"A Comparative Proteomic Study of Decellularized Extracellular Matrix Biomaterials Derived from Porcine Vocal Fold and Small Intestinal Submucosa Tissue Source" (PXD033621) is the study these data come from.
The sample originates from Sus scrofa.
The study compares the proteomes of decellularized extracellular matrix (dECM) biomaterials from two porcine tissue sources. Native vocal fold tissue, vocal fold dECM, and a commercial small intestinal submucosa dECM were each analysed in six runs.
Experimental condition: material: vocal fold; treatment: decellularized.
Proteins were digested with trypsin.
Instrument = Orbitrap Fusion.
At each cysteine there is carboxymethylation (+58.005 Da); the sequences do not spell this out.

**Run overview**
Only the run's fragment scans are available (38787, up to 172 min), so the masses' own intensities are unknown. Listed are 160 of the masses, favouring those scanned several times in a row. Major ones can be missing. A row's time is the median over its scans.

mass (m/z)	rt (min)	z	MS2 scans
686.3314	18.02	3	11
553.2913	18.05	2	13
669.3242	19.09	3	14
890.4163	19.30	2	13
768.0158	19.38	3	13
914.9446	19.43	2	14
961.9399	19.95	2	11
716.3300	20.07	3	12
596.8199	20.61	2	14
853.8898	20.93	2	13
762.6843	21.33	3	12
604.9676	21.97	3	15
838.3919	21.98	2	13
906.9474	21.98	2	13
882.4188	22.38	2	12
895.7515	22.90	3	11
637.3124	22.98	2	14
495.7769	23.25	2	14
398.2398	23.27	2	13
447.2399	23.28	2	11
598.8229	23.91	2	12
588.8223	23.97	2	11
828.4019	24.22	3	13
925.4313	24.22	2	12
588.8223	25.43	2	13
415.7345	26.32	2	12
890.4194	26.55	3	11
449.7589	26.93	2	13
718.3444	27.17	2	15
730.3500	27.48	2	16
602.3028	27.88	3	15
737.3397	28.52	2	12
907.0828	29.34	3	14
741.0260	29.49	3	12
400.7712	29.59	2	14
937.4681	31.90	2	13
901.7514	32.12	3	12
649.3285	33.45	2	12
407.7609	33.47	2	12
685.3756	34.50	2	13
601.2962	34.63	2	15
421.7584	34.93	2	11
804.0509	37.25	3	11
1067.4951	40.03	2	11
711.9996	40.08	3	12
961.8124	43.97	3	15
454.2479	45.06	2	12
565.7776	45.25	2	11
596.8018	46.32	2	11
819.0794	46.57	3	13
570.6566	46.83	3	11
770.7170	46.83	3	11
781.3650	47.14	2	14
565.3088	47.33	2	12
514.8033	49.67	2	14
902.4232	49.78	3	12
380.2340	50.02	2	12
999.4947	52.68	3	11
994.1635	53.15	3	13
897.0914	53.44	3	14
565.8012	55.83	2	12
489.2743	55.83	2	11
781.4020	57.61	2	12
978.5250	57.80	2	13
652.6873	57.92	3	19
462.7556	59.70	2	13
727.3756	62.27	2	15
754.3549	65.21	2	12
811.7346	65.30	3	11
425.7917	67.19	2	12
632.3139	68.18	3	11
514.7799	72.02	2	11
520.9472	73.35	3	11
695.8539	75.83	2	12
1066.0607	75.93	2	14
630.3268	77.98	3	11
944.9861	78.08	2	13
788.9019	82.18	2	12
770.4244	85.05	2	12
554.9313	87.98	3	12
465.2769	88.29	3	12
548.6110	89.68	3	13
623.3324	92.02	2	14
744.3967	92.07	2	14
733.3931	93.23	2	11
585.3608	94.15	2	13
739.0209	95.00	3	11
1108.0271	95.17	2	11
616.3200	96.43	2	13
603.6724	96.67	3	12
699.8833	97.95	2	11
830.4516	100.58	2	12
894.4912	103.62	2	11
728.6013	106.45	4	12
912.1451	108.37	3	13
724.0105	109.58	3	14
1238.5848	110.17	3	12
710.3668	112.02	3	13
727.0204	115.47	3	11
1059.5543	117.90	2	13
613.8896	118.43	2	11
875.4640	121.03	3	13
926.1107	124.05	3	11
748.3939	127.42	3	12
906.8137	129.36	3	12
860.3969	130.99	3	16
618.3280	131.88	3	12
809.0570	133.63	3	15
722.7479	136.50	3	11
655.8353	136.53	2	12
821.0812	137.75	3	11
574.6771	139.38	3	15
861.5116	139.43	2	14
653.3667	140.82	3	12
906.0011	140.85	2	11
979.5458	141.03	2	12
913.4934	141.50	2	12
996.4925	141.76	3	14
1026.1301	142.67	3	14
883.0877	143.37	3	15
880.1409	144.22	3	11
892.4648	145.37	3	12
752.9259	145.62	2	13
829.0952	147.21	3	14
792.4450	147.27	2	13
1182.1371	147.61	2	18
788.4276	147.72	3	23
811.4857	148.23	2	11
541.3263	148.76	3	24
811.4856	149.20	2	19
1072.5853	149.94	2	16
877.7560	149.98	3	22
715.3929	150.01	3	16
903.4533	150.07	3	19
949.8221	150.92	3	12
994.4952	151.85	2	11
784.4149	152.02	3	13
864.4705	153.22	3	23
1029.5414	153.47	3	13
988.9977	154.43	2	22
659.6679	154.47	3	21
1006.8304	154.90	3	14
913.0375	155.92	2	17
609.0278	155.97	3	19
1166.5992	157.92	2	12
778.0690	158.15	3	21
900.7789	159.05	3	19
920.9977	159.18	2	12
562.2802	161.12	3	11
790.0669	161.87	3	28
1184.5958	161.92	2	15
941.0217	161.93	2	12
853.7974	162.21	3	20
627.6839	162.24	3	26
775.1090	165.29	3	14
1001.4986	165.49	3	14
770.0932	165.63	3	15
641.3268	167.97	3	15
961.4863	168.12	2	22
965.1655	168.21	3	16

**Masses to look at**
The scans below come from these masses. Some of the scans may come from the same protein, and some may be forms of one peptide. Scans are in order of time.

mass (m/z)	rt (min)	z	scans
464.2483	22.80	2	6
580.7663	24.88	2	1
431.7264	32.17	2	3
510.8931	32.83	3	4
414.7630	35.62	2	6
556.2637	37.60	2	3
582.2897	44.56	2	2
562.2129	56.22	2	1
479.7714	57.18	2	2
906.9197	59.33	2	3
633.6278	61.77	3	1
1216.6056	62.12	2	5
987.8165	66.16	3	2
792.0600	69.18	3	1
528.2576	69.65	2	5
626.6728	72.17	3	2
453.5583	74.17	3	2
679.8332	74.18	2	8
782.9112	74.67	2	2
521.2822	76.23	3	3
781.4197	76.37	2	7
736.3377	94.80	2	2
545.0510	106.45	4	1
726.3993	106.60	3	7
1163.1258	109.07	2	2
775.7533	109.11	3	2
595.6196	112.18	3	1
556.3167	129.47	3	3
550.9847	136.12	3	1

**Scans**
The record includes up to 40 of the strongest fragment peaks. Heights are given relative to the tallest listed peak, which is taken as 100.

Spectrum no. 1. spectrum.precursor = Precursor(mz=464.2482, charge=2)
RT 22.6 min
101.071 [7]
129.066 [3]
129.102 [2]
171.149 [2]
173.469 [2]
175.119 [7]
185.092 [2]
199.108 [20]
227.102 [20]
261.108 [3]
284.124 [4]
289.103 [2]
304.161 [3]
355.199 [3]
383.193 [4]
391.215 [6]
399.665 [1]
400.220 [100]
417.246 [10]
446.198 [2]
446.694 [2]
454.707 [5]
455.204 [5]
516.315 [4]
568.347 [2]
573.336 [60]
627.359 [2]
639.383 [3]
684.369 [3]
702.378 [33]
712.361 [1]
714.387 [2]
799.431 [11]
Peak labels: 175.119 [y1], 304.161 [y2], 417.246 [y3], 516.315 [y4], 573.336 [y5], 702.378 [y6], 799.431 [y7], 400.220 [y7^2], 129.066 [b2], 684.369 [y6-H2O], 391.215 [y7-H2O^2], 101.071 [a2], 199.108 [int. PE-CO], 227.102 [int. PE], 284.124 [int. PEG], 383.193 [int. PEGV]
Putative peptide: GAPEGVIER
Conf.: almost certain
Protein: Calcium-transporting ATPase (ATP2A1, A0A8D1AY45)

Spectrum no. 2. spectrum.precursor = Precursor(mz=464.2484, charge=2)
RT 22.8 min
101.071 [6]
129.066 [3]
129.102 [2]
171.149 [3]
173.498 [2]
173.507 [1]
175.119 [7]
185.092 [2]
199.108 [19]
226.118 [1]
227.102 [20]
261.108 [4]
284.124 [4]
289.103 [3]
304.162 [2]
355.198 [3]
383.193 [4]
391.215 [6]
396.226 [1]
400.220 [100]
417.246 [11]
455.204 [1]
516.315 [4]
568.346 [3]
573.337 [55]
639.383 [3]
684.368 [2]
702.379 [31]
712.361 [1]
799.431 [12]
The same precursor as scan 1 and at about the same time. Shared peaks include scan 1's y1, y2, y3, y4, y5, y6, y7 and y7^2.
Peak labels: 175.119 [y1], 304.162 [y2], 417.246 [y3], 516.315 [y4], 573.337 [y5], 702.379 [y6], 799.431 [y7], 400.220 [y7^2], 129.066 [b2], 226.118 [b3], 684.368 [y6-H2O], 391.215 [y7-H2O^2], 101.071 [a2], 199.108 [int. PE-CO], 227.102 [int. PE], 284.124 [int. PEG], 383.193 [int. PEGV]
Putative peptide: GAPEGVIER
Conf.: almost certain
Protein: Calcium-transporting ATPase (ATP2A1, A0A8D1AY45)

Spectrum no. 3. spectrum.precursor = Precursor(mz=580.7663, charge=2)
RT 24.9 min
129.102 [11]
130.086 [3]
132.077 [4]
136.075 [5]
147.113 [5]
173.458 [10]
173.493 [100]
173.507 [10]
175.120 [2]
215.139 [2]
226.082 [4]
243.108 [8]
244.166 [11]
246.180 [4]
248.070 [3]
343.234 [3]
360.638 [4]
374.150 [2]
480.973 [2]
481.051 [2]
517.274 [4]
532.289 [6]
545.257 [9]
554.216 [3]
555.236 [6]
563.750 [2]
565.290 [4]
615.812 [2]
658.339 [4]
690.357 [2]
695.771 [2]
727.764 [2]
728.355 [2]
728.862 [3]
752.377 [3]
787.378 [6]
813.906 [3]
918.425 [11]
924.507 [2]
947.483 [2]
Peak labels: 147.113 [y1], 244.166 [y2], 545.257 [y5], 658.339 [y6], 787.378 [y7], 918.425 [y8], 243.108 [b2], 374.150 [b3], 129.102 [y1-H2O], 130.086 [y1-NH3], 226.082 [b2-NH3]
Putative peptide: NQMEIGEDPK
Conf.: almost certain
Protein: Myosin-binding protein C, fast-type (A0A8D1L1H3)

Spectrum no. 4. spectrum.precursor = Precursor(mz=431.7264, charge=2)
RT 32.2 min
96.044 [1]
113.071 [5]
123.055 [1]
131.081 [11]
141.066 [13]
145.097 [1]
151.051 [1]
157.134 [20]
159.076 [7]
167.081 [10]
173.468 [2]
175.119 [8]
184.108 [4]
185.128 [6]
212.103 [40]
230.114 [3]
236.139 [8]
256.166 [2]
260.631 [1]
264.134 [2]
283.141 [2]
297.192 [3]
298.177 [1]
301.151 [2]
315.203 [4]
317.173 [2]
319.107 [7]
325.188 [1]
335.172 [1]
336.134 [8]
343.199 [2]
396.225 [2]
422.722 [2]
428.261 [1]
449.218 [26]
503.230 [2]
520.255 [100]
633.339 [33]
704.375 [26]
Peak labels: 175.119 [y1], 336.134 [y2], 449.218 [y3], 520.255 [y4], 260.631 [y4^2], 633.339 [y5], 317.173 [y5^2], 704.375 [y6], 159.076 [b2], 230.114 [b3], 343.199 [b4], 319.107 [y2-NH3], 503.230 [y4-NH3], 141.066 [b2-H2O], 212.103 [b3-H2O], 325.188 [b4-H2O], 396.225 [b5-H2O], 131.081 [a2], 315.203 [a4], 422.722 [p-H2O^2], 157.134 [int. AI-CO], 185.128 [int. AI], 256.166 [int. AIA]
Putative peptide: GTAIAICR
Conf.: almost certain
Protein: Calcium-transporting ATPase (ATP2A1, A0A8D1AY45)

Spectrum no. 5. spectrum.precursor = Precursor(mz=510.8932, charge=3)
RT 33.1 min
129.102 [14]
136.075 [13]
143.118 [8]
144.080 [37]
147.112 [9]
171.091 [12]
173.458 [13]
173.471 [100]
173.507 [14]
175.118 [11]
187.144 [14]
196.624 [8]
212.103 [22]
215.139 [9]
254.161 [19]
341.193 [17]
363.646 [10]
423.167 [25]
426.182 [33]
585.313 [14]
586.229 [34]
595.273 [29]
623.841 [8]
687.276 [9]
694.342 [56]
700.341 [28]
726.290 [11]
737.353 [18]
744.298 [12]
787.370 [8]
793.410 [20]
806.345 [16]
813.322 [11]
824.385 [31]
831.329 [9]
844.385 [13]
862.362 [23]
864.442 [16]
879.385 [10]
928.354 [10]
Peak labels: 175.118 [y1], 423.167 [y3], 586.229 [y4], 687.276 [y5], 744.298 [y6], 831.329 [y7], 254.161 [b2], 341.193 [b3], 585.313 [b5], 700.341 [b6], 787.370 [b7], 726.290 [y6-H2O], 363.646 [y6-H2O^2], 813.322 [y7-H2O], 928.354 [y8-H2O], 136.075 [imm Y]
Putative peptide: RPSPFDSGTYSCR
Conf.: almost certain
Protein: Myosin-binding protein C, fast-type (A0A8D1L1H3)

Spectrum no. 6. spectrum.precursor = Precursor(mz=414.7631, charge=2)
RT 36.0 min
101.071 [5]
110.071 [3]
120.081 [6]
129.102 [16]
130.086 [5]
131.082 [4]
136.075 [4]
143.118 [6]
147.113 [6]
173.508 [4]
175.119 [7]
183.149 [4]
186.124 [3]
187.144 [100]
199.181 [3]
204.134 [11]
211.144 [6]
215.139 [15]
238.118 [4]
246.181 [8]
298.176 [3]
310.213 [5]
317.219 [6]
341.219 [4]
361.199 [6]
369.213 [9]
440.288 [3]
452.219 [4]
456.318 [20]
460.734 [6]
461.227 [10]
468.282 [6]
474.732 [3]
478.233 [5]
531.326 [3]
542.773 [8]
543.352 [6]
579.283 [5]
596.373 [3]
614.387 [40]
Peak labels: 147.113 [y1], 246.181 [y2], 456.318 [y4], 543.352 [y5], 614.387 [y6], 215.139 [b2], 129.102 [y1-H2O], 130.086 [y1-NH3], 596.373 [y6-H2O], 187.144 [a2], 183.149 [int. PL-CO], 211.144 [int. PL], 298.176 [int. SPL], 310.213 [int. PLV], 369.213 [int. LASP]
Putative peptide: TLASPLVK
Conf.: almost certain
Protein: Ig-like domain-containing protein (A0A4X1W4H6)

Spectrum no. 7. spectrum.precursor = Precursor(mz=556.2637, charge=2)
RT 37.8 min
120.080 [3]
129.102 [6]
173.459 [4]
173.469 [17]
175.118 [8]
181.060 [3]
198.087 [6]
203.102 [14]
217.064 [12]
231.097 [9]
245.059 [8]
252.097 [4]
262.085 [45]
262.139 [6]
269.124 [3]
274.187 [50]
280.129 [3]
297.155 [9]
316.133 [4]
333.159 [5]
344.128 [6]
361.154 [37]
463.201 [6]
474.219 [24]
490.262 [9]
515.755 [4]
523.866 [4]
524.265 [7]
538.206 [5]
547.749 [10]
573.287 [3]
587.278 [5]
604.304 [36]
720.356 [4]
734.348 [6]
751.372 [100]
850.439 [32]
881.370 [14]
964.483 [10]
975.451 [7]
Peak labels: 175.118 [y1], 274.187 [y2], 490.262 [y4], 604.304 [y5], 751.372 [y6], 850.439 [y7], 964.483 [y8], 262.085 [b2], 361.154 [b3], 587.278 [y5-NH3], 734.348 [y6-NH3], 198.087 [b2-CH4SO], 245.059 [b2-NH3], 297.155 [b3-CH4SO], 344.128 [b3-NH3], 333.159 [a3], 524.265 [p-CH4SO^2], 547.749 [p-NH3^2], 120.080 [imm F]
Putative peptide: M[+15.9949]NVFNTDVR
Conf.: almost certain
Protein: Calcium-transporting ATPase (ATP2A1, A0A8D1AY45)

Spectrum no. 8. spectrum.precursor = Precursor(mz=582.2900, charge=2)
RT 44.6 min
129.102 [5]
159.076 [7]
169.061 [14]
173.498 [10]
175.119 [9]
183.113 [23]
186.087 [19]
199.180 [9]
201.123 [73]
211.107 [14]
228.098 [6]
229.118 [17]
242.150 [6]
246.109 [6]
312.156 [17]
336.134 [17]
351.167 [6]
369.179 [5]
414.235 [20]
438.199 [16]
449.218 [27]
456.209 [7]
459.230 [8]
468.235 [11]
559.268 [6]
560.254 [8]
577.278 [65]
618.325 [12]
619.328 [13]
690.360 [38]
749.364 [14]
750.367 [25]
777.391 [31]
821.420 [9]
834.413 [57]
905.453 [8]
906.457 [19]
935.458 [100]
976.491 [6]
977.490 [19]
Peak labels: 175.119 [y1], 336.134 [y2], 449.218 [y3], 577.278 [y4], 690.360 [y5], 777.391 [y6], 834.413 [y7], 935.458 [y8], 468.235 [y8^2], 229.118 [b2], 559.268 [y4-H2O], 560.254 [y4-NH3], 459.230 [y8-H2O^2], 211.107 [b2-H2O], 312.156 [b3-H2O], 369.179 [b4-H2O], 456.209 [b5-H2O], 201.123 [a2], 159.076 [int. TG], 228.098 [int. TGS-H2O], 242.150 [int. IQ], 246.109 [int. TGS]
Putative peptide: EVTGSIQLCR
Conf.: almost certain
Protein: Calcium-transporting ATPase (ATP2A1, A0A8D1AY45)

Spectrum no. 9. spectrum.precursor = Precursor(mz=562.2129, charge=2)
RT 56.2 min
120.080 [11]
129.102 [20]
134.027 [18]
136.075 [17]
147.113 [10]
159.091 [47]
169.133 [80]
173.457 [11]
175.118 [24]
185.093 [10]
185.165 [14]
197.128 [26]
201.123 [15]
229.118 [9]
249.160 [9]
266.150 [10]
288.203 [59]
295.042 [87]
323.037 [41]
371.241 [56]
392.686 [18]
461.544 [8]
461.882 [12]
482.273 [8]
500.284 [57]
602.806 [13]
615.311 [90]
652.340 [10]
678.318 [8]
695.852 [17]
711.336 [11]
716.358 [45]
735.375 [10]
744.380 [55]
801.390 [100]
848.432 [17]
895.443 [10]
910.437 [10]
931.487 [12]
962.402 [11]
Peak labels: 175.118 [y1], 371.241 [y3], 500.284 [y4], 615.311 [y5], 801.390 [y6], 962.402 [y7], 323.037 [b2], 482.273 [y4-H2O], 392.686 [y6-NH3^2], 134.027 [a1], 295.042 [a2], 169.133 [int. PV-CO], 197.128 [int. PV], 159.091 [imm W]
Putative peptide: CCWDEPVR
Conf.: almost certain
Protein: ACOT2 thioesterase (A0A8D1L3K3)

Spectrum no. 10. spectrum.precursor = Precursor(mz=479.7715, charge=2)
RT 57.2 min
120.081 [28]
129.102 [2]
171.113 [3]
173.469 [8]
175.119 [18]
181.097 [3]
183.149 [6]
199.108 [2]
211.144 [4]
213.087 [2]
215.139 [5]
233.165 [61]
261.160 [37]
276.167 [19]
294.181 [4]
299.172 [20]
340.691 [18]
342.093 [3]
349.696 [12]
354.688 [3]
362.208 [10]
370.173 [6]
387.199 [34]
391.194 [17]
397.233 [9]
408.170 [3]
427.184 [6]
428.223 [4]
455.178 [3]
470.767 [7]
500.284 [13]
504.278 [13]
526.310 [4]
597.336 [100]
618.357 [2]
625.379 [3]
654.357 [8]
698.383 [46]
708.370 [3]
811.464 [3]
Peak labels: 175.119 [y1], 387.199 [y3], 500.284 [y4], 597.336 [y5], 299.172 [y5^2], 698.383 [y6], 349.696 [y6^2], 811.464 [y7], 261.160 [b2], 362.208 [b3], 370.173 [y3-NH3], 340.691 [y6-H2O^2], 397.233 [y7-H2O^2], 233.165 [a2], 470.767 [p-H2O^2], 171.113 [int. TP-CO], 181.097 [int. TP-H2O], 183.149 [int. PL-CO], 199.108 [int. TP], 211.144 [int. PL], 213.087 [int. PD], 215.139 [int. LT], 120.081 [imm F]
Putative peptide: FLTPLPDR
Conf.: almost certain
Protein: Myosin-binding protein C, fast-type (A0A8D1L1H3)

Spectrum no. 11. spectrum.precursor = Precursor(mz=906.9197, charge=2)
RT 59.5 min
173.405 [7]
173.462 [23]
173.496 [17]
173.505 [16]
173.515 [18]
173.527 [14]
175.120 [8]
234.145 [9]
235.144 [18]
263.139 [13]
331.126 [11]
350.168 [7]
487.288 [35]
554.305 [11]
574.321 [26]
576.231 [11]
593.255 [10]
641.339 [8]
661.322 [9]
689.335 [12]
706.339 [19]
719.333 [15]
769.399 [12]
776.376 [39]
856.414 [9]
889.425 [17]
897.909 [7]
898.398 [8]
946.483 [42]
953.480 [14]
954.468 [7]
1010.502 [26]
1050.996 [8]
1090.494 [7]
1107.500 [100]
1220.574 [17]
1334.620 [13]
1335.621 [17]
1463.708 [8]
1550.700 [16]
Peak labels: 234.145 [y2], 487.288 [y5], 574.321 [y6], 689.335 [y7], 776.376 [y8], 946.483 [y10], 1107.500 [y11], 1220.574 [y12], 1334.620 [y13], 1550.700 [y15], 263.139 [b2], 350.168 [b3], 593.255 [b5], 706.339 [b6], 576.231 [b5-NH3], 235.144 [a2], 897.909 [p-H2O^2], 898.398 [p-NH3^2], 331.126 [int. SEN], 1335.621 [y13 M+1]
Putative peptide: VYSENICGLSDSPGVSK
Conf.: almost certain
Protein: Myosin-binding protein C, fast-type (A0A8D1L1H3)

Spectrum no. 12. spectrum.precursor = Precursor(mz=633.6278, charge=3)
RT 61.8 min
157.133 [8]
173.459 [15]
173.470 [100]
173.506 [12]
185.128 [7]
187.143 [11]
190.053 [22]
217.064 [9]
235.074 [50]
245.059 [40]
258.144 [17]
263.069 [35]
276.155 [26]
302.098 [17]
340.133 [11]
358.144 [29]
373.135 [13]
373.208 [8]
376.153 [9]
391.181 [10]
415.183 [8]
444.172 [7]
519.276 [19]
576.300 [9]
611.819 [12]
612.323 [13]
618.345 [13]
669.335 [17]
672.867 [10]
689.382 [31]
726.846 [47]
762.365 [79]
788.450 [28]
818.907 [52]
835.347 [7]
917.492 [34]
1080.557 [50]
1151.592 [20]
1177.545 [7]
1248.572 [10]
Peak labels: 276.155 [y2], 391.181 [y3], 519.276 [y4], 618.345 [y5], 689.382 [y6], 788.450 [y7], 917.492 [y8], 1080.557 [y9], 1151.592 [y10], 576.300 [y10^2], 611.819 [y11^2], 669.335 [y12^2], 726.846 [y13^2], 762.365 [y14^2], 818.907 [y15^2], 263.069 [b2], 376.153 [b3], 258.144 [y2-H2O], 245.059 [b2-H2O], 358.144 [b3-H2O], 235.074 [a2], 157.133 [int. LA-CO], 185.128 [int. LA], 302.098 [int. ADD], 373.135 [int. ADDA], 415.183 [int. LADD], 612.323 [y11^2 M+1]
Putative peptide: CTLADDAAYEVAVKDEK
Conf.: almost certain
Protein: Myosin-binding protein C, fast-type (A0A8D1L1H3)

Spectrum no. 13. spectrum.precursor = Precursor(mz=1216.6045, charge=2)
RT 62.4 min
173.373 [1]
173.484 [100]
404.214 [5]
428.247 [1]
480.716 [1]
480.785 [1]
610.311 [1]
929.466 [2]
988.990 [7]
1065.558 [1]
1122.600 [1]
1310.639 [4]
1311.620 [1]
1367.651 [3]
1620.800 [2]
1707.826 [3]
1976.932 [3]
Peak labels: 404.214 [y4], 1367.651 [y12], 1707.826 [y16], 1065.558 [b11]
Putative peptide: AMARPPTPGSVIVPDWHESAEGK
Conf.: about even
Protein: Ciliogenesis and planar polarity effector 2 (CPLANE2, A0A8D0W3T5), if the peptide is right

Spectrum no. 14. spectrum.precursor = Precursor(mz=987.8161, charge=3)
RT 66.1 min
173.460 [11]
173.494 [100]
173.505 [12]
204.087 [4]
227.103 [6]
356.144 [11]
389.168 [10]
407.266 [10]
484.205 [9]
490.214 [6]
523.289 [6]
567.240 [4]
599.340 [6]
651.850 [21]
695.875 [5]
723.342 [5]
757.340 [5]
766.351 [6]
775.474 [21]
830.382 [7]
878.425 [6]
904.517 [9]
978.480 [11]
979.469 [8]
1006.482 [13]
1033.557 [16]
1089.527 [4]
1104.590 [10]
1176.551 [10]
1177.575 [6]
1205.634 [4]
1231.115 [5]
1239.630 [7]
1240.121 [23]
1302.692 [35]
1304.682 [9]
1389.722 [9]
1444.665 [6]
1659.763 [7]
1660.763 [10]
Peak labels: 407.266 [y3], 775.474 [y7], 904.517 [y8], 1033.557 [y9], 1104.590 [y10], 1205.634 [y11], 1302.692 [y12], 651.850 [y12^2], 1389.722 [y13], 978.480 [y18^2], 1239.630 [y23^2], 484.205 [b5], 1006.482 [b10], 1444.665 [b14], 1659.763 [b16], 830.382 [b16^2], 1231.115 [y23-NH3^2], 227.103 [int. PE], 356.144 [int. PEE], 523.289 [int. PPKEA], 567.240 [int. PPEDQ], 1660.763 [b16 M+1]
Putative peptide: GAPEEPPKEAPPEDQSPTAEEPTGIFLK
Conf.: highly likely
Protein: Myosin-binding protein C, fast-type (A0A8D1L1H3)

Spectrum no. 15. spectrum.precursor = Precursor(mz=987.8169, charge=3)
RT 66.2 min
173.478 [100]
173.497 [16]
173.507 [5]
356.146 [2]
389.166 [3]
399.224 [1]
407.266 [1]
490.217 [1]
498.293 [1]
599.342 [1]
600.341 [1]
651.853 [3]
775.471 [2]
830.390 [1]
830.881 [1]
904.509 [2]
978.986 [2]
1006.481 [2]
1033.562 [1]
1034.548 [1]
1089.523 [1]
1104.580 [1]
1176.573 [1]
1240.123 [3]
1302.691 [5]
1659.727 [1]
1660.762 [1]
The same precursor as scan 14 and at about the same time. The peaks in common include scan 14's b16^2, y3, y7, y8, y9, y10, y12 and y12^2.
Peak labels: 407.266 [y3], 775.471 [y7], 904.509 [y8], 1033.562 [y9], 1104.580 [y10], 1302.691 [y12], 651.853 [y12^2], 1006.481 [b10], 1659.727 [b16], 830.390 [b16^2]
Putative peptide: GAPEEPPKEAPPEDQSPTAEEPTGIFLK
Conf.: highly likely
Protein: Myosin-binding protein C, fast-type (A0A8D1L1H3)

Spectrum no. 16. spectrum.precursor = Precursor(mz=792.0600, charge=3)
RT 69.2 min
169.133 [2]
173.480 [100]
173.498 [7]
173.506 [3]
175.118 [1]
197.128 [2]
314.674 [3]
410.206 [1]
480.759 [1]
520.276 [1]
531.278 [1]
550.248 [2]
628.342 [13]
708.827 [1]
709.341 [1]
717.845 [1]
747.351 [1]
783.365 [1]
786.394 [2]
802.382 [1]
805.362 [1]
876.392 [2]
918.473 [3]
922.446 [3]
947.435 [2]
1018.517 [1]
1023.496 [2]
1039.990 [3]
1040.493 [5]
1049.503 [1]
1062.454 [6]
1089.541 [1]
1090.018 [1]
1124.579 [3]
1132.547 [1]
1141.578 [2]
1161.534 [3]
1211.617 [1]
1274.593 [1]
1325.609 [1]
Peak labels: 747.351 [y6], 876.392 [y7], 947.435 [y8], 1062.454 [y9], 1161.534 [y10], 1274.593 [y11], 1039.990 [y18^2], 1089.541 [y19^2], 197.128 [b2], 169.133 [a2], 786.394 [p-NH3^3], 1040.493 [y18^2 M+1]
Putative peptide: VPVPEDKYTALVDAEEQEDVK
Conf.: highly likely
Protein: ATP synthase peripheral stalk subunit d, mitochondrial (ATP5PD, A0A8D0MU98)
Apparently also in the isolation window: KDLYANNVMSGGTTMYPGIADR (3+), giving 175.118 [y1], 520.276 [b4], 628.342 [y6], 918.473 [b8], 922.446 [y8], 1023.496 [y9], 1049.503 [b9], 1325.609 [y13]

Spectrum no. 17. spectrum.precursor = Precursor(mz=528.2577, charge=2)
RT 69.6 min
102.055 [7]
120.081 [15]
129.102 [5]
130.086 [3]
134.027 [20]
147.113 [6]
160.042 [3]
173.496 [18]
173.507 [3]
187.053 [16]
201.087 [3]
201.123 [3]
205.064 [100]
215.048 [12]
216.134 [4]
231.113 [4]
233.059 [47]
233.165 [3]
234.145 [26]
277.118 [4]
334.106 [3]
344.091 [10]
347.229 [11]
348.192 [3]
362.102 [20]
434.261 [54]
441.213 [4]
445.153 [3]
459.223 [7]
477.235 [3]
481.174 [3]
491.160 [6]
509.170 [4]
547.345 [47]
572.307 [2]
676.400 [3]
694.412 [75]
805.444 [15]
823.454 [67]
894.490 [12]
Peak labels: 147.113 [y1], 234.145 [y2], 347.229 [y3], 434.261 [y4], 547.345 [y5], 694.412 [y6], 823.454 [y7], 894.490 [y8], 233.059 [b2], 362.102 [b3], 509.170 [b4], 129.102 [y1-H2O], 130.086 [y1-NH3], 216.134 [y2-H2O], 676.400 [y6-H2O], 805.444 [y7-H2O], 215.048 [b2-H2O], 344.091 [b3-H2O], 491.160 [b4-H2O], 134.027 [a1], 205.064 [a2], 334.106 [a3], 481.174 [a4], 201.087 [int. AE], 201.123 [int. LS], 277.118 [int. EF], 348.192 [int. FLS], 477.235 [int. EFLS], 102.055 [imm E], 120.081 [imm F]
Putative peptide: CAEFLSLSK
Conf.: almost certain
Protein: ATP synthase peripheral stalk subunit d, mitochondrial (ATP5PD, A0A8D0MU98)

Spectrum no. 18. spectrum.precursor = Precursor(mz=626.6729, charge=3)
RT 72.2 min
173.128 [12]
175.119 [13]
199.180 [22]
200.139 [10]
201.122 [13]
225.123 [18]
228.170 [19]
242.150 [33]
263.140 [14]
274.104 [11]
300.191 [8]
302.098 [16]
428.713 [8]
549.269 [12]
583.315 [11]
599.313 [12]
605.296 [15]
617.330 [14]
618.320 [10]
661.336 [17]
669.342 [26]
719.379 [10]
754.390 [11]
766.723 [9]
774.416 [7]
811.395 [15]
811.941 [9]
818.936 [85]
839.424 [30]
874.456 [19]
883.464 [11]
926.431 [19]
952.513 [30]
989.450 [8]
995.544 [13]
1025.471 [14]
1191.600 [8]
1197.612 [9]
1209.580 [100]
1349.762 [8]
Peak labels: 549.269 [y4], 811.395 [y6], 926.431 [y7], 1209.580 [y10], 605.296 [y10^2], 669.342 [y11^2], 818.936 [y14^2], 242.150 [b2], 874.456 [y15-NH3^2], 225.123 [b2-NH3], 173.128 [int. SL-CO], 201.122 [int. SL], 228.170 [int. VK], 263.140 [int. YV], 300.191 [int. SLV]
Putative peptide: LQSLVKPSVDYVCQLK
Conf.: highly likely
Protein: Glutathione S-transferase LANCL1 (LANCL1, A0A8D0MU85)

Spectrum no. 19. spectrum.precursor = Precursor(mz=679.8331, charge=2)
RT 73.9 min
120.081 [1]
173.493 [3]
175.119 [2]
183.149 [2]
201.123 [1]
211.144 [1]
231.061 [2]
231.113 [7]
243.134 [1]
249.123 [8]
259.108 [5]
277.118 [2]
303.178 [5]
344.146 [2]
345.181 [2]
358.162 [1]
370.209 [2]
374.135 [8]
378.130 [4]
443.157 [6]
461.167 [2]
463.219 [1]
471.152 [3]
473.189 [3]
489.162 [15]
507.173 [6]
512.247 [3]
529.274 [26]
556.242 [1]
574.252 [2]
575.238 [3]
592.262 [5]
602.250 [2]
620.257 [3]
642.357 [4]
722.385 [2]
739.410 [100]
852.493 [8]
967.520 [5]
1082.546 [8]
Peak labels: 175.119 [y1], 303.178 [y2], 529.274 [y4], 642.357 [y5], 739.410 [y6], 370.209 [y6^2], 852.493 [y7], 967.520 [y8], 1082.546 [y9], 277.118 [b2], 507.173 [b4], 620.257 [b5], 512.247 [y4-NH3], 722.385 [y6-NH3], 259.108 [b2-H2O], 374.135 [b3-H2O], 489.162 [b4-H2O], 602.250 [b5-H2O], 249.123 [a2], 592.262 [a5], 183.149 [int. LP-CO], 211.144 [int. LP], 231.061 [int. DD], 344.146 [int. DDL], 378.130 [int. FDD], 120.081 [imm F]
Putative peptide: EFDDLPLPEQR
Conf.: almost certain
Protein: Calcium-transporting ATPase (ATP2A1, A0A8D1AY45)

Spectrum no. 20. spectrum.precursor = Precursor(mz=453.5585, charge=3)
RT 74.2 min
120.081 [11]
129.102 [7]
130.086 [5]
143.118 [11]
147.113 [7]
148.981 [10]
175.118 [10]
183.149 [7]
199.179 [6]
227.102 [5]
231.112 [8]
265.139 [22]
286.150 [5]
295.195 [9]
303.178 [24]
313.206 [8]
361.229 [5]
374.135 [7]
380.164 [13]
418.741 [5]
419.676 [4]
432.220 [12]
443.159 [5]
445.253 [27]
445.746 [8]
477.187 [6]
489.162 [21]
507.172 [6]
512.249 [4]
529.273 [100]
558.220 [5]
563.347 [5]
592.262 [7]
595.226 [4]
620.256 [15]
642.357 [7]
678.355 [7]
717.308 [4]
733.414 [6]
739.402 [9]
Same neutral mass as scan 19, at another charge and at about the same time. Shared peaks include that scan's b4, b5, y1, y2, y4, y5 and y6.
Peak labels: 175.118 [y1], 303.178 [y2], 432.220 [y3], 529.273 [y4], 265.139 [y4^2], 642.357 [y5], 739.402 [y6], 507.172 [b4], 620.256 [b5], 717.308 [b6], 286.150 [y2-NH3], 512.249 [y4-NH3], 374.135 [b3-H2O], 489.162 [b4-H2O], 592.262 [a5], 227.102 [int. PE], 120.081 [imm F]
Putative peptide: EFDDLPLPEQR
Conf.: almost certain
Protein: Calcium-transporting ATPase (ATP2A1, A0A8D1AY45)

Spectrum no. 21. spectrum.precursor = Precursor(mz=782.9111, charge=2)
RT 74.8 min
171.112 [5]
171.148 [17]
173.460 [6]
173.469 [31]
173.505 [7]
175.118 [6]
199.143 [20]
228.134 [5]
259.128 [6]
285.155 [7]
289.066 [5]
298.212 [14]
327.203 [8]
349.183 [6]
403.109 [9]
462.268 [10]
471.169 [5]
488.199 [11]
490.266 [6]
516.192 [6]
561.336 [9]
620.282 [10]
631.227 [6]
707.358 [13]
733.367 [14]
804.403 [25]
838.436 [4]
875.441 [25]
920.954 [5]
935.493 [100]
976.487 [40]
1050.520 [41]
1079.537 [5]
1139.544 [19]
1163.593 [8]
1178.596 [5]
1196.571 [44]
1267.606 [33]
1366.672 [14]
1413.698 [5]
Peak labels: 175.118 [y1], 620.282 [y5], 733.367 [y6], 804.403 [y7], 875.441 [y8], 976.487 [y9], 1139.544 [y10], 1196.571 [y11], 1267.606 [y12], 1366.672 [y13], 199.143 [b2], 298.212 [b3], 171.148 [a2], 171.112 [int. VA], 228.134 [int. LN], 327.203 [int. VVAG]
Putative peptide: VVVAGYTAALNCAVR
Conf.: almost certain
Protein: Myosin-binding protein C, fast-type (A0A8D1L1H3)

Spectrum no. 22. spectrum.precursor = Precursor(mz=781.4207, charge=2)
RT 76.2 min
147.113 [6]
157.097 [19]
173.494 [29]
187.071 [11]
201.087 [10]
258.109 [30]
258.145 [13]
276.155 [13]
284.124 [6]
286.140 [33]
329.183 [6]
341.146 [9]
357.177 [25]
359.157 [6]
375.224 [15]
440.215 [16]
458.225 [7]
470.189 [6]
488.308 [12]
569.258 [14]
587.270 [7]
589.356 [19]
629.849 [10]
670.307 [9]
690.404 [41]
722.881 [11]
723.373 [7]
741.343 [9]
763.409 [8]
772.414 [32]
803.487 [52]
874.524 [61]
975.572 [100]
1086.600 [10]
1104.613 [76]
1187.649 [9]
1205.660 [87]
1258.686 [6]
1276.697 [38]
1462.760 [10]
Peak labels: 147.113 [y1], 276.155 [y2], 375.224 [y3], 488.308 [y4], 589.356 [y5], 690.404 [y6], 803.487 [y7], 874.524 [y8], 975.572 [y9], 1104.613 [y10], 1205.660 [y11], 1276.697 [y12], 1462.760 [y14], 157.097 [b2], 286.140 [b3], 357.177 [b4], 458.225 [b5], 587.270 [b6], 1086.600 [y10-H2O], 1187.649 [y11-H2O], 1258.686 [y12-H2O], 629.849 [y12-H2O^2], 722.881 [y14-H2O^2], 723.373 [y14-NH3^2], 440.215 [b5-H2O], 569.258 [b6-H2O], 670.307 [b7-H2O], 741.343 [b8-H2O], 258.145 [a3], 329.183 [a4], 772.414 [p-H2O^2], 187.071 [int. GE], 201.087 [int. EA], 258.109 [int. GEA], 359.157 [int. GEAT]
Putative peptide: VGEATETALTTLVEK
Conf.: almost certain
Protein: Calcium-transporting ATPase (ATP2A1, A0A8D1AY45)

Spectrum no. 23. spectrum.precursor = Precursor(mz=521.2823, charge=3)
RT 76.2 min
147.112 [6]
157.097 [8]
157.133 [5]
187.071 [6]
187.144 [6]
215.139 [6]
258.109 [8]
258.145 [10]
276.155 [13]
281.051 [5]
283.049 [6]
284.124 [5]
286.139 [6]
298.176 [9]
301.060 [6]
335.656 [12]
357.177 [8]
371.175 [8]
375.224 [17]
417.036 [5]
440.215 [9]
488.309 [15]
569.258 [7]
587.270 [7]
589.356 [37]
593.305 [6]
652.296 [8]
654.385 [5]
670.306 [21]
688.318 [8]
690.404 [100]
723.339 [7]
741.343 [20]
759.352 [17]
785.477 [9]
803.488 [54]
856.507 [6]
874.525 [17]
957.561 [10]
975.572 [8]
The same neutral mass as scan 22, at another charge and at about the same time. Recurring here: that scan's y2, y3, y4, y5, y6, y7, y8 and y9.
Peak labels: 147.112 [y1], 276.155 [y2], 375.224 [y3], 488.309 [y4], 589.356 [y5], 690.404 [y6], 803.488 [y7], 874.525 [y8], 975.572 [y9], 157.097 [b2], 286.139 [b3], 357.177 [b4], 587.270 [b6], 688.318 [b7], 759.352 [b8], 785.477 [y7-H2O], 856.507 [y8-H2O], 957.561 [y9-H2O], 440.215 [b5-H2O], 569.258 [b6-H2O], 670.306 [b7-H2O], 741.343 [b8-H2O], 258.145 [a3], 187.071 [int. GE], 187.144 [int. LT-CO], 215.139 [int. LT], 258.109 [int. GEA]
Putative peptide: VGEATETALTTLVEK
Conf.: almost certain
Protein: Calcium-transporting ATPase (ATP2A1, A0A8D1AY45)

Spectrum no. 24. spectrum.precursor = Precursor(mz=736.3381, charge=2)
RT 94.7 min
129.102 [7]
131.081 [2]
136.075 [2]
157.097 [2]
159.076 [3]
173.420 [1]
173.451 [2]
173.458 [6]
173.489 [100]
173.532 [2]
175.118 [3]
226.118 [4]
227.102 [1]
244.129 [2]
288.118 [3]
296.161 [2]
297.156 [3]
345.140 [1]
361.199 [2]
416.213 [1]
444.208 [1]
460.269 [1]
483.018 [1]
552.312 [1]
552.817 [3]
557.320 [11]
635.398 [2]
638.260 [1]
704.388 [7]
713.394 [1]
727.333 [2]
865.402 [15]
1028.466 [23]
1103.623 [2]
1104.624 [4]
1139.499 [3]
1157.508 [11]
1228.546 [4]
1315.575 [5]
Peak labels: 175.118 [y1], 361.199 [y2], 460.269 [y3], 557.320 [y4], 704.388 [y5], 865.402 [y6], 1028.466 [y7], 1157.508 [y8], 1228.546 [y9], 1315.575 [y10], 157.097 [b2], 244.129 [b3], 444.208 [b5], 1139.499 [y8-H2O], 226.118 [b3-H2O], 297.156 [b4-H2O], 129.102 [a2], 416.213 [a5], 727.333 [p-H2O^2], 131.081 [int. SA-CO], 159.076 [int. SA], 288.118 [int. SAE], 136.075 [imm Y]
Putative peptide: GVSAEYCFPVWR
Conf.: almost certain
Protein: Sorting and assembly machinery component 50 homolog (PARVB, A0A8D0P6G2)

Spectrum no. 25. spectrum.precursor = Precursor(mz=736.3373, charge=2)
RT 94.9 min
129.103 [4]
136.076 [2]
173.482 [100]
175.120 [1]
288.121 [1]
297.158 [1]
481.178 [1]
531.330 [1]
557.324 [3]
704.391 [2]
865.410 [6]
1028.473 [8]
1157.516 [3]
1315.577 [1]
The same precursor as scan 24 and at about the same time. The peaks in common include scan 24's y1, y4, y5, y6, y7, y8 and y10.
Peak labels: 175.120 [y1], 557.324 [y4], 704.391 [y5], 865.410 [y6], 1028.473 [y7], 1157.516 [y8], 1315.577 [y10], 297.158 [b4-H2O], 129.103 [a2], 288.121 [int. SAE], 136.076 [imm Y]
Putative peptide: GVSAEYCFPVWR
Conf.: almost certain
Protein: Sorting and assembly machinery component 50 homolog (PARVB, A0A8D0P6G2)

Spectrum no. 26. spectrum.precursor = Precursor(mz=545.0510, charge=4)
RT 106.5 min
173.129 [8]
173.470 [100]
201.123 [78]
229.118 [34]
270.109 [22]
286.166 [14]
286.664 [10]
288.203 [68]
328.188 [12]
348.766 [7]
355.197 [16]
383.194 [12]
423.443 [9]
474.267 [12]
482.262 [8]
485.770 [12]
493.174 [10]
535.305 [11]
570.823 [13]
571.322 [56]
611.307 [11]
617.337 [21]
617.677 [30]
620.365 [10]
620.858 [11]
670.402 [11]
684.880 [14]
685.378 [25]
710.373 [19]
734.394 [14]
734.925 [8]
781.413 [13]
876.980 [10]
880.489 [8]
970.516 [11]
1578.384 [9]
Peak labels: 288.203 [y2], 474.267 [y4], 571.322 [y5], 286.166 [y5^2], 485.770 [y9^2], 535.305 [y10^2], 570.823 [y11^2], 620.365 [y12^2], 684.880 [y13^2], 876.980 [y17^2], 617.337 [y18^3], 229.118 [b2], 328.188 [b3], 482.262 [b5], 710.373 [b7], 201.123 [a2], 270.109 [int. PGD], 383.194 [int. PGDI], 611.307 [int. PGDIVE], 617.677 [y18^3 M+1]
Putative peptide: DIVPGDIVEVAVGDKVPADLR
Conf.: about even
Alternatives: DIVPGDIVEVAVGDKVPADIR [about even]
I/L variants: identical fragment masses.
Protein: Calcium-transporting ATPase (ATP2A1, A0A8D1AY45)

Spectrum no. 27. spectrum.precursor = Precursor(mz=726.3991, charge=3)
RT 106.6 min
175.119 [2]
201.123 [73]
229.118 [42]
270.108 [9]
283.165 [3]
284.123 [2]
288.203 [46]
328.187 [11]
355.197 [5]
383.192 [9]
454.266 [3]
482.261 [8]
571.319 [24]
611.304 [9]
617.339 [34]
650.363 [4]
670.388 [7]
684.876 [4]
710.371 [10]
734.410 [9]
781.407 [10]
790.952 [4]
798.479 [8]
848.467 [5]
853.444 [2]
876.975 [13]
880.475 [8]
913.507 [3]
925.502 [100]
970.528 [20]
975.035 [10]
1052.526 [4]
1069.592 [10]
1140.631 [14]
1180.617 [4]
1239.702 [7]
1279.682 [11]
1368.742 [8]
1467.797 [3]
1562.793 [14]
Peak labels: 175.119 [y1], 288.203 [y2], 571.319 [y5], 670.388 [y6], 798.479 [y7], 913.507 [y8], 970.528 [y9], 1069.592 [y10], 1140.631 [y11], 1239.702 [y12], 1368.742 [y13], 684.876 [y13^2], 734.410 [y14^2], 790.952 [y15^2], 848.467 [y16^2], 876.975 [y17^2], 925.502 [y18^2], 617.339 [y18^3], 975.035 [y19^2], 650.363 [y19^3], 229.118 [b2], 328.187 [b3], 482.261 [b5], 710.371 [b7], 201.123 [a2], 454.266 [a5], 270.108 [int. PGD], 284.123 [int. PAD], 383.192 [int. PGDI], 611.304 [int. PGDIVE]
Putative peptide: DIVPGDIVEVAVGDKVPADLR
Conf.: about even
Alternatives: DIVPGDIVEVAVGDKVPADIR [about even]
I/L variants: identical fragment masses.
Protein: Calcium-transporting ATPase (ATP2A1, A0A8D1AY45)

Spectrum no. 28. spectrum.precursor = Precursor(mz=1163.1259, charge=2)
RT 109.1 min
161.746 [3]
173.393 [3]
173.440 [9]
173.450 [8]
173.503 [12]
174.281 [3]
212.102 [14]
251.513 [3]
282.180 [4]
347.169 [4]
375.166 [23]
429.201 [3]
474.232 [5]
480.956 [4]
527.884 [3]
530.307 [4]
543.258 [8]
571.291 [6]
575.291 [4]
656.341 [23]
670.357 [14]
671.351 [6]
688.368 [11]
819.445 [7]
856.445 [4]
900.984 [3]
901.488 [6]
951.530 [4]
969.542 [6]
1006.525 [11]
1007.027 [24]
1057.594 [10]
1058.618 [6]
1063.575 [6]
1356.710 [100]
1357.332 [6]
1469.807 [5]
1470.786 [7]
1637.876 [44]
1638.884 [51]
Peak labels: 530.307 [y4], 1057.594 [y9], 1356.710 [y12], 1469.807 [y13], 1637.876 [y15], 819.445 [y15^2], 900.984 [y16^2], 1006.525 [y18^2], 688.368 [b6], 856.445 [b8], 969.542 [b9], 670.357 [b6-H2O], 671.351 [b6-NH3], 951.530 [b9-H2O], 212.102 [int. PN], 282.180 [int. PAI], 375.166 [int. PNY], 543.258 [int. PNYPA], 656.341 [int. PNYPAI], 901.488 [y16^2 M+1], 1007.027 [y18^2 M+1], 1638.884 [y15 M+1]
Putative peptide: VTLPNYPAIPSDATLEIQNLR
Conf.: highly likely
Protein: Aggrecan core protein (ACAN, Q29011)

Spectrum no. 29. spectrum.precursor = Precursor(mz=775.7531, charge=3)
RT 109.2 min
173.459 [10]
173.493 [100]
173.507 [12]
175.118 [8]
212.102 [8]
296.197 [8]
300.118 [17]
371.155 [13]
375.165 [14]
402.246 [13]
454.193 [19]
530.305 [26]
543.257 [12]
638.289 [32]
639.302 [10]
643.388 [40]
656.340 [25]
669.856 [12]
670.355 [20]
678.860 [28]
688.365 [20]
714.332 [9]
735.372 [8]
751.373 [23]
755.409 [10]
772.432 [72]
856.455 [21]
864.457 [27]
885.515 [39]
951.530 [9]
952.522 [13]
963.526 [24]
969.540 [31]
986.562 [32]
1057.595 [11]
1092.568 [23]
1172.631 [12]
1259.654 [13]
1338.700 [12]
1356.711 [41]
Same neutral mass as scan 28, in a different charge state and at about the same time. Recurring here: scan 28's b6, b8, b9, y4, y9 and y12.
Peak labels: 175.118 [y1], 402.246 [y3], 530.305 [y4], 643.388 [y5], 772.432 [y6], 885.515 [y7], 986.562 [y8], 1057.595 [y9], 1172.631 [y10], 1259.654 [y11], 1356.711 [y12], 678.860 [y12^2], 688.365 [b6], 856.455 [b8], 969.540 [b9], 755.409 [y6-NH3], 1338.700 [y12-H2O], 669.856 [y12-H2O^2], 296.197 [b3-H2O], 670.355 [b6-H2O], 951.530 [b9-H2O], 952.522 [b9-NH3], 212.102 [int. PN], 300.118 [int. PSD], 371.155 [int. PSDA], 375.165 [int. PNY], 543.257 [int. PNYPA], 656.340 [int. PNYPAI]
Putative peptide: VTLPNYPAIPSDATLEIQNLR
Conf.: almost certain
Protein: Aggrecan core protein (ACAN, Q29011)
Apparently also in the isolation window: ACNLEVILGFDGSR (2+), giving 638.289 [y6], 751.373 [y7], 864.457 [y8], 963.526 [y9], 1092.568 [y10]

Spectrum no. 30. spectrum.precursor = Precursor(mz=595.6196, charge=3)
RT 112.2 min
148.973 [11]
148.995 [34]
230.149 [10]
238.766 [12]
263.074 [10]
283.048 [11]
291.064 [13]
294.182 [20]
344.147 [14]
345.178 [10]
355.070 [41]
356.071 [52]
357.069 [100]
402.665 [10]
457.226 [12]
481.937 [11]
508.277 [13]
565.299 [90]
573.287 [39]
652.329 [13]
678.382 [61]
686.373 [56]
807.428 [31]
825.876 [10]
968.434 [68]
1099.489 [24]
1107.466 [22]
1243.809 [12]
Peak labels: 294.182 [y2], 508.277 [y4], 565.299 [y5], 678.382 [y6], 807.428 [y7], 968.434 [y8], 1099.489 [y9], 230.149 [b2], 345.178 [b3], 573.287 [b5], 686.373 [b6], 1107.466 [b9], 291.064 [int. CE], 344.147 [int. DDI], 457.226 [int. DDII]
Putative peptide: TKDDIIMCEIGDVFK
Conf.: almost certain
Protein: Sorting and assembly machinery component 50 homolog (PARVB, A0A8D0P6G2)

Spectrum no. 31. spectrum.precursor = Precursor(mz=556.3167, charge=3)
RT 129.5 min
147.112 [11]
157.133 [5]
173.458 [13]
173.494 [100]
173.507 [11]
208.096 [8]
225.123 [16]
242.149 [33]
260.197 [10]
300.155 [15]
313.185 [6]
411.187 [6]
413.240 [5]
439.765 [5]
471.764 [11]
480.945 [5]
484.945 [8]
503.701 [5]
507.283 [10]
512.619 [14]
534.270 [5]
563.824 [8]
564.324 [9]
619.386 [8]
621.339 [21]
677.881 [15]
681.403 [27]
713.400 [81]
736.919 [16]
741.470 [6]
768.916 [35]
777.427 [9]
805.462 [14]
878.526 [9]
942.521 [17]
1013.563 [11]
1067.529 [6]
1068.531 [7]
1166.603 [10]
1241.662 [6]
Peak labels: 147.112 [y1], 260.197 [y2], 619.386 [y5], 805.462 [y6], 942.521 [y7], 471.764 [y7^2], 1013.563 [y8], 507.283 [y8^2], 563.824 [y9^2], 1241.662 [y10], 621.339 [y10^2], 677.881 [y11^2], 713.400 [y12^2], 777.427 [y13^2], 242.149 [b2], 313.185 [b3], 878.526 [y7-CH4SO], 439.765 [y7-CH4SO^2], 681.403 [y12-CH4SO^2], 768.916 [y13-NH3^2], 225.123 [b2-NH3], 300.155 [int. ALD], 413.240 [int. ALDL], 564.324 [y9^2 M+1]
Putative peptide: LQALDLAHWLM[+15.9949]VLK
Conf.: almost certain
Protein: Calcium-transporting ATPase (ATP2A1, A0A8D1AY45)

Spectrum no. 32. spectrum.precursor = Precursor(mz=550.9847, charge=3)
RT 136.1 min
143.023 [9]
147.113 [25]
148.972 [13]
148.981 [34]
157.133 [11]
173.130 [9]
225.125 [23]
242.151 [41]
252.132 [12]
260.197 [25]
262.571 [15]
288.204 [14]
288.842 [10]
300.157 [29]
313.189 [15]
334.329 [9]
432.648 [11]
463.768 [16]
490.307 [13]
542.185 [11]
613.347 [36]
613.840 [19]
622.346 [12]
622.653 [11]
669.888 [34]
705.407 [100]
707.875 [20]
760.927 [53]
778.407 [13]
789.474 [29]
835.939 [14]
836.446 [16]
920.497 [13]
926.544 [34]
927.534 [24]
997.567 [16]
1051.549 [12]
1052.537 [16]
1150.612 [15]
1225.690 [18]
Against scan 31, this peptide measures about 16.00 Da lighter. Shared peaks include scan 31's b2, b3, y1 and y2. Shifted by that mass, divided by the ion's charge: that scan's y6 to 789.474, y7 to 926.544, y7^2 to 463.768, y8 to 997.567, y10 to 1225.690.
Peak labels: 147.113 [y1], 260.197 [y2], 490.307 [y4], 789.474 [y6], 926.544 [y7], 463.768 [y7^2], 997.567 [y8], 1225.690 [y10], 613.347 [y10^2], 669.888 [y11^2], 705.407 [y12^2], 242.151 [b2], 313.189 [b3], 760.927 [y13-NH3^2], 225.125 [b2-NH3], 300.157 [int. ALD]
Putative peptide: LQALDLAHWLMVLK
Conf.: almost certain
Protein: Calcium-transporting ATPase (ATP2A1, A0A8D1AY45)

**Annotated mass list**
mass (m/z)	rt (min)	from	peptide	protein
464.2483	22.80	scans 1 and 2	GAPEGVIER	ATP2A1
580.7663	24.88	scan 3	NQMEIGEDPK	Myosin-binding protein C, fast-type (A0A8D1L1H3)
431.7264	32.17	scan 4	GTAIAICR	ATP2A1
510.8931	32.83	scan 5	RPSPFDSGTYSCR	Myosin-binding protein C, fast-type (A0A8D1L1H3)
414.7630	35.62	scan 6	TLASPLVK	Ig-like domain-containing protein (A0A4X1W4H6)
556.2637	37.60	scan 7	M[+15.9949]NVFNTDVR	ATP2A1
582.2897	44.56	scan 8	EVTGSIQLCR	ATP2A1
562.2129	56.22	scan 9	CCWDEPVR	ACOT2 thioesterase (A0A8D1L3K3)
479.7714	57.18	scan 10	FLTPLPDR	Myosin-binding protein C, fast-type (A0A8D1L1H3)
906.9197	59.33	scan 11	VYSENICGLSDSPGVSK	Myosin-binding protein C, fast-type (A0A8D1L1H3)
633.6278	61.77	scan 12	CTLADDAAYEVAVKDEK	Myosin-binding protein C, fast-type (A0A8D1L1H3)
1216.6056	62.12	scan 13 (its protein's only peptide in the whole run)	AMARPPTPGSVIVPDWHESAEGK (uncertain)	CPLANE2, if the peptide is right (rests on one peptide)
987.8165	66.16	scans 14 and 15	GAPEEPPKEAPPEDQSPTAEEPTGIFLK	Myosin-binding protein C, fast-type (A0A8D1L1H3)
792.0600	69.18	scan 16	VPVPEDKYTALVDAEEQEDVK	ATP5PD
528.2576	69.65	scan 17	CAEFLSLSK	ATP5PD
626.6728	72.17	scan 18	LQSLVKPSVDYVCQLK	LANCL1
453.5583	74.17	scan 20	EFDDLPLPEQR	ATP2A1
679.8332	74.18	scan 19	EFDDLPLPEQR	ATP2A1
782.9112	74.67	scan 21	VVVAGYTAALNCAVR	Myosin-binding protein C, fast-type (A0A8D1L1H3)
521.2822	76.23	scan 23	VGEATETALTTLVEK	ATP2A1
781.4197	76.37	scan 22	VGEATETALTTLVEK	ATP2A1
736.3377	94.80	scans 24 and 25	GVSAEYCFPVWR	PARVB
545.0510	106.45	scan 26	DIVPGDIVEVAVGDKVPADLR (I or L uncertain)	ATP2A1
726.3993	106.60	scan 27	DIVPGDIVEVAVGDKVPADLR (I or L uncertain)	ATP2A1
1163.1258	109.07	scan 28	VTLPNYPAIPSDATLEIQNLR	ACAN
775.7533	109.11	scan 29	VTLPNYPAIPSDATLEIQNLR	ACAN
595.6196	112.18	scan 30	TKDDIIMCEIGDVFK	PARVB
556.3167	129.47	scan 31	LQALDLAHWLM[+15.9949]VLK	ATP2A1
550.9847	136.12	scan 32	LQALDLAHWLMVLK	ATP2A1

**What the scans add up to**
- Scans 1, 2, 4, 7, 8, 19, 20, 22, 23, 26, 27, 31 and 32: 8 peptides of Calcium-transporting ATPase (ATP2A1, A0A8D1AY45). These scans cover residues 144-164, 437-460, 515-523, 605-614, 629-636, 656-666 and 958-971 of its 1078 residues.
- Scans 3, 5, 10, 11, 12, 14, 15 and 21: 7 peptides of Myosin-binding protein C, fast-type (A0A8D1L1H3). These scans cover residues 29-56, 297-313, 985-1001, 1029-1051, 1063-1072 and 1088-1100 of its 1190 residues.
- Scans 16 and 17: 2 peptides of ATP synthase peripheral stalk subunit d, mitochondrial (ATP5PD, A0A8D0MU98). These scans cover residues 89-109 and 111-119 of its 171 residues.
- Scans 24, 25 and 30: 2 peptides of Sorting and assembly machinery component 50 homolog (PARVB, A0A8D0P6G2). These scans cover residues 58-72 and 210-221 of its 469 residues.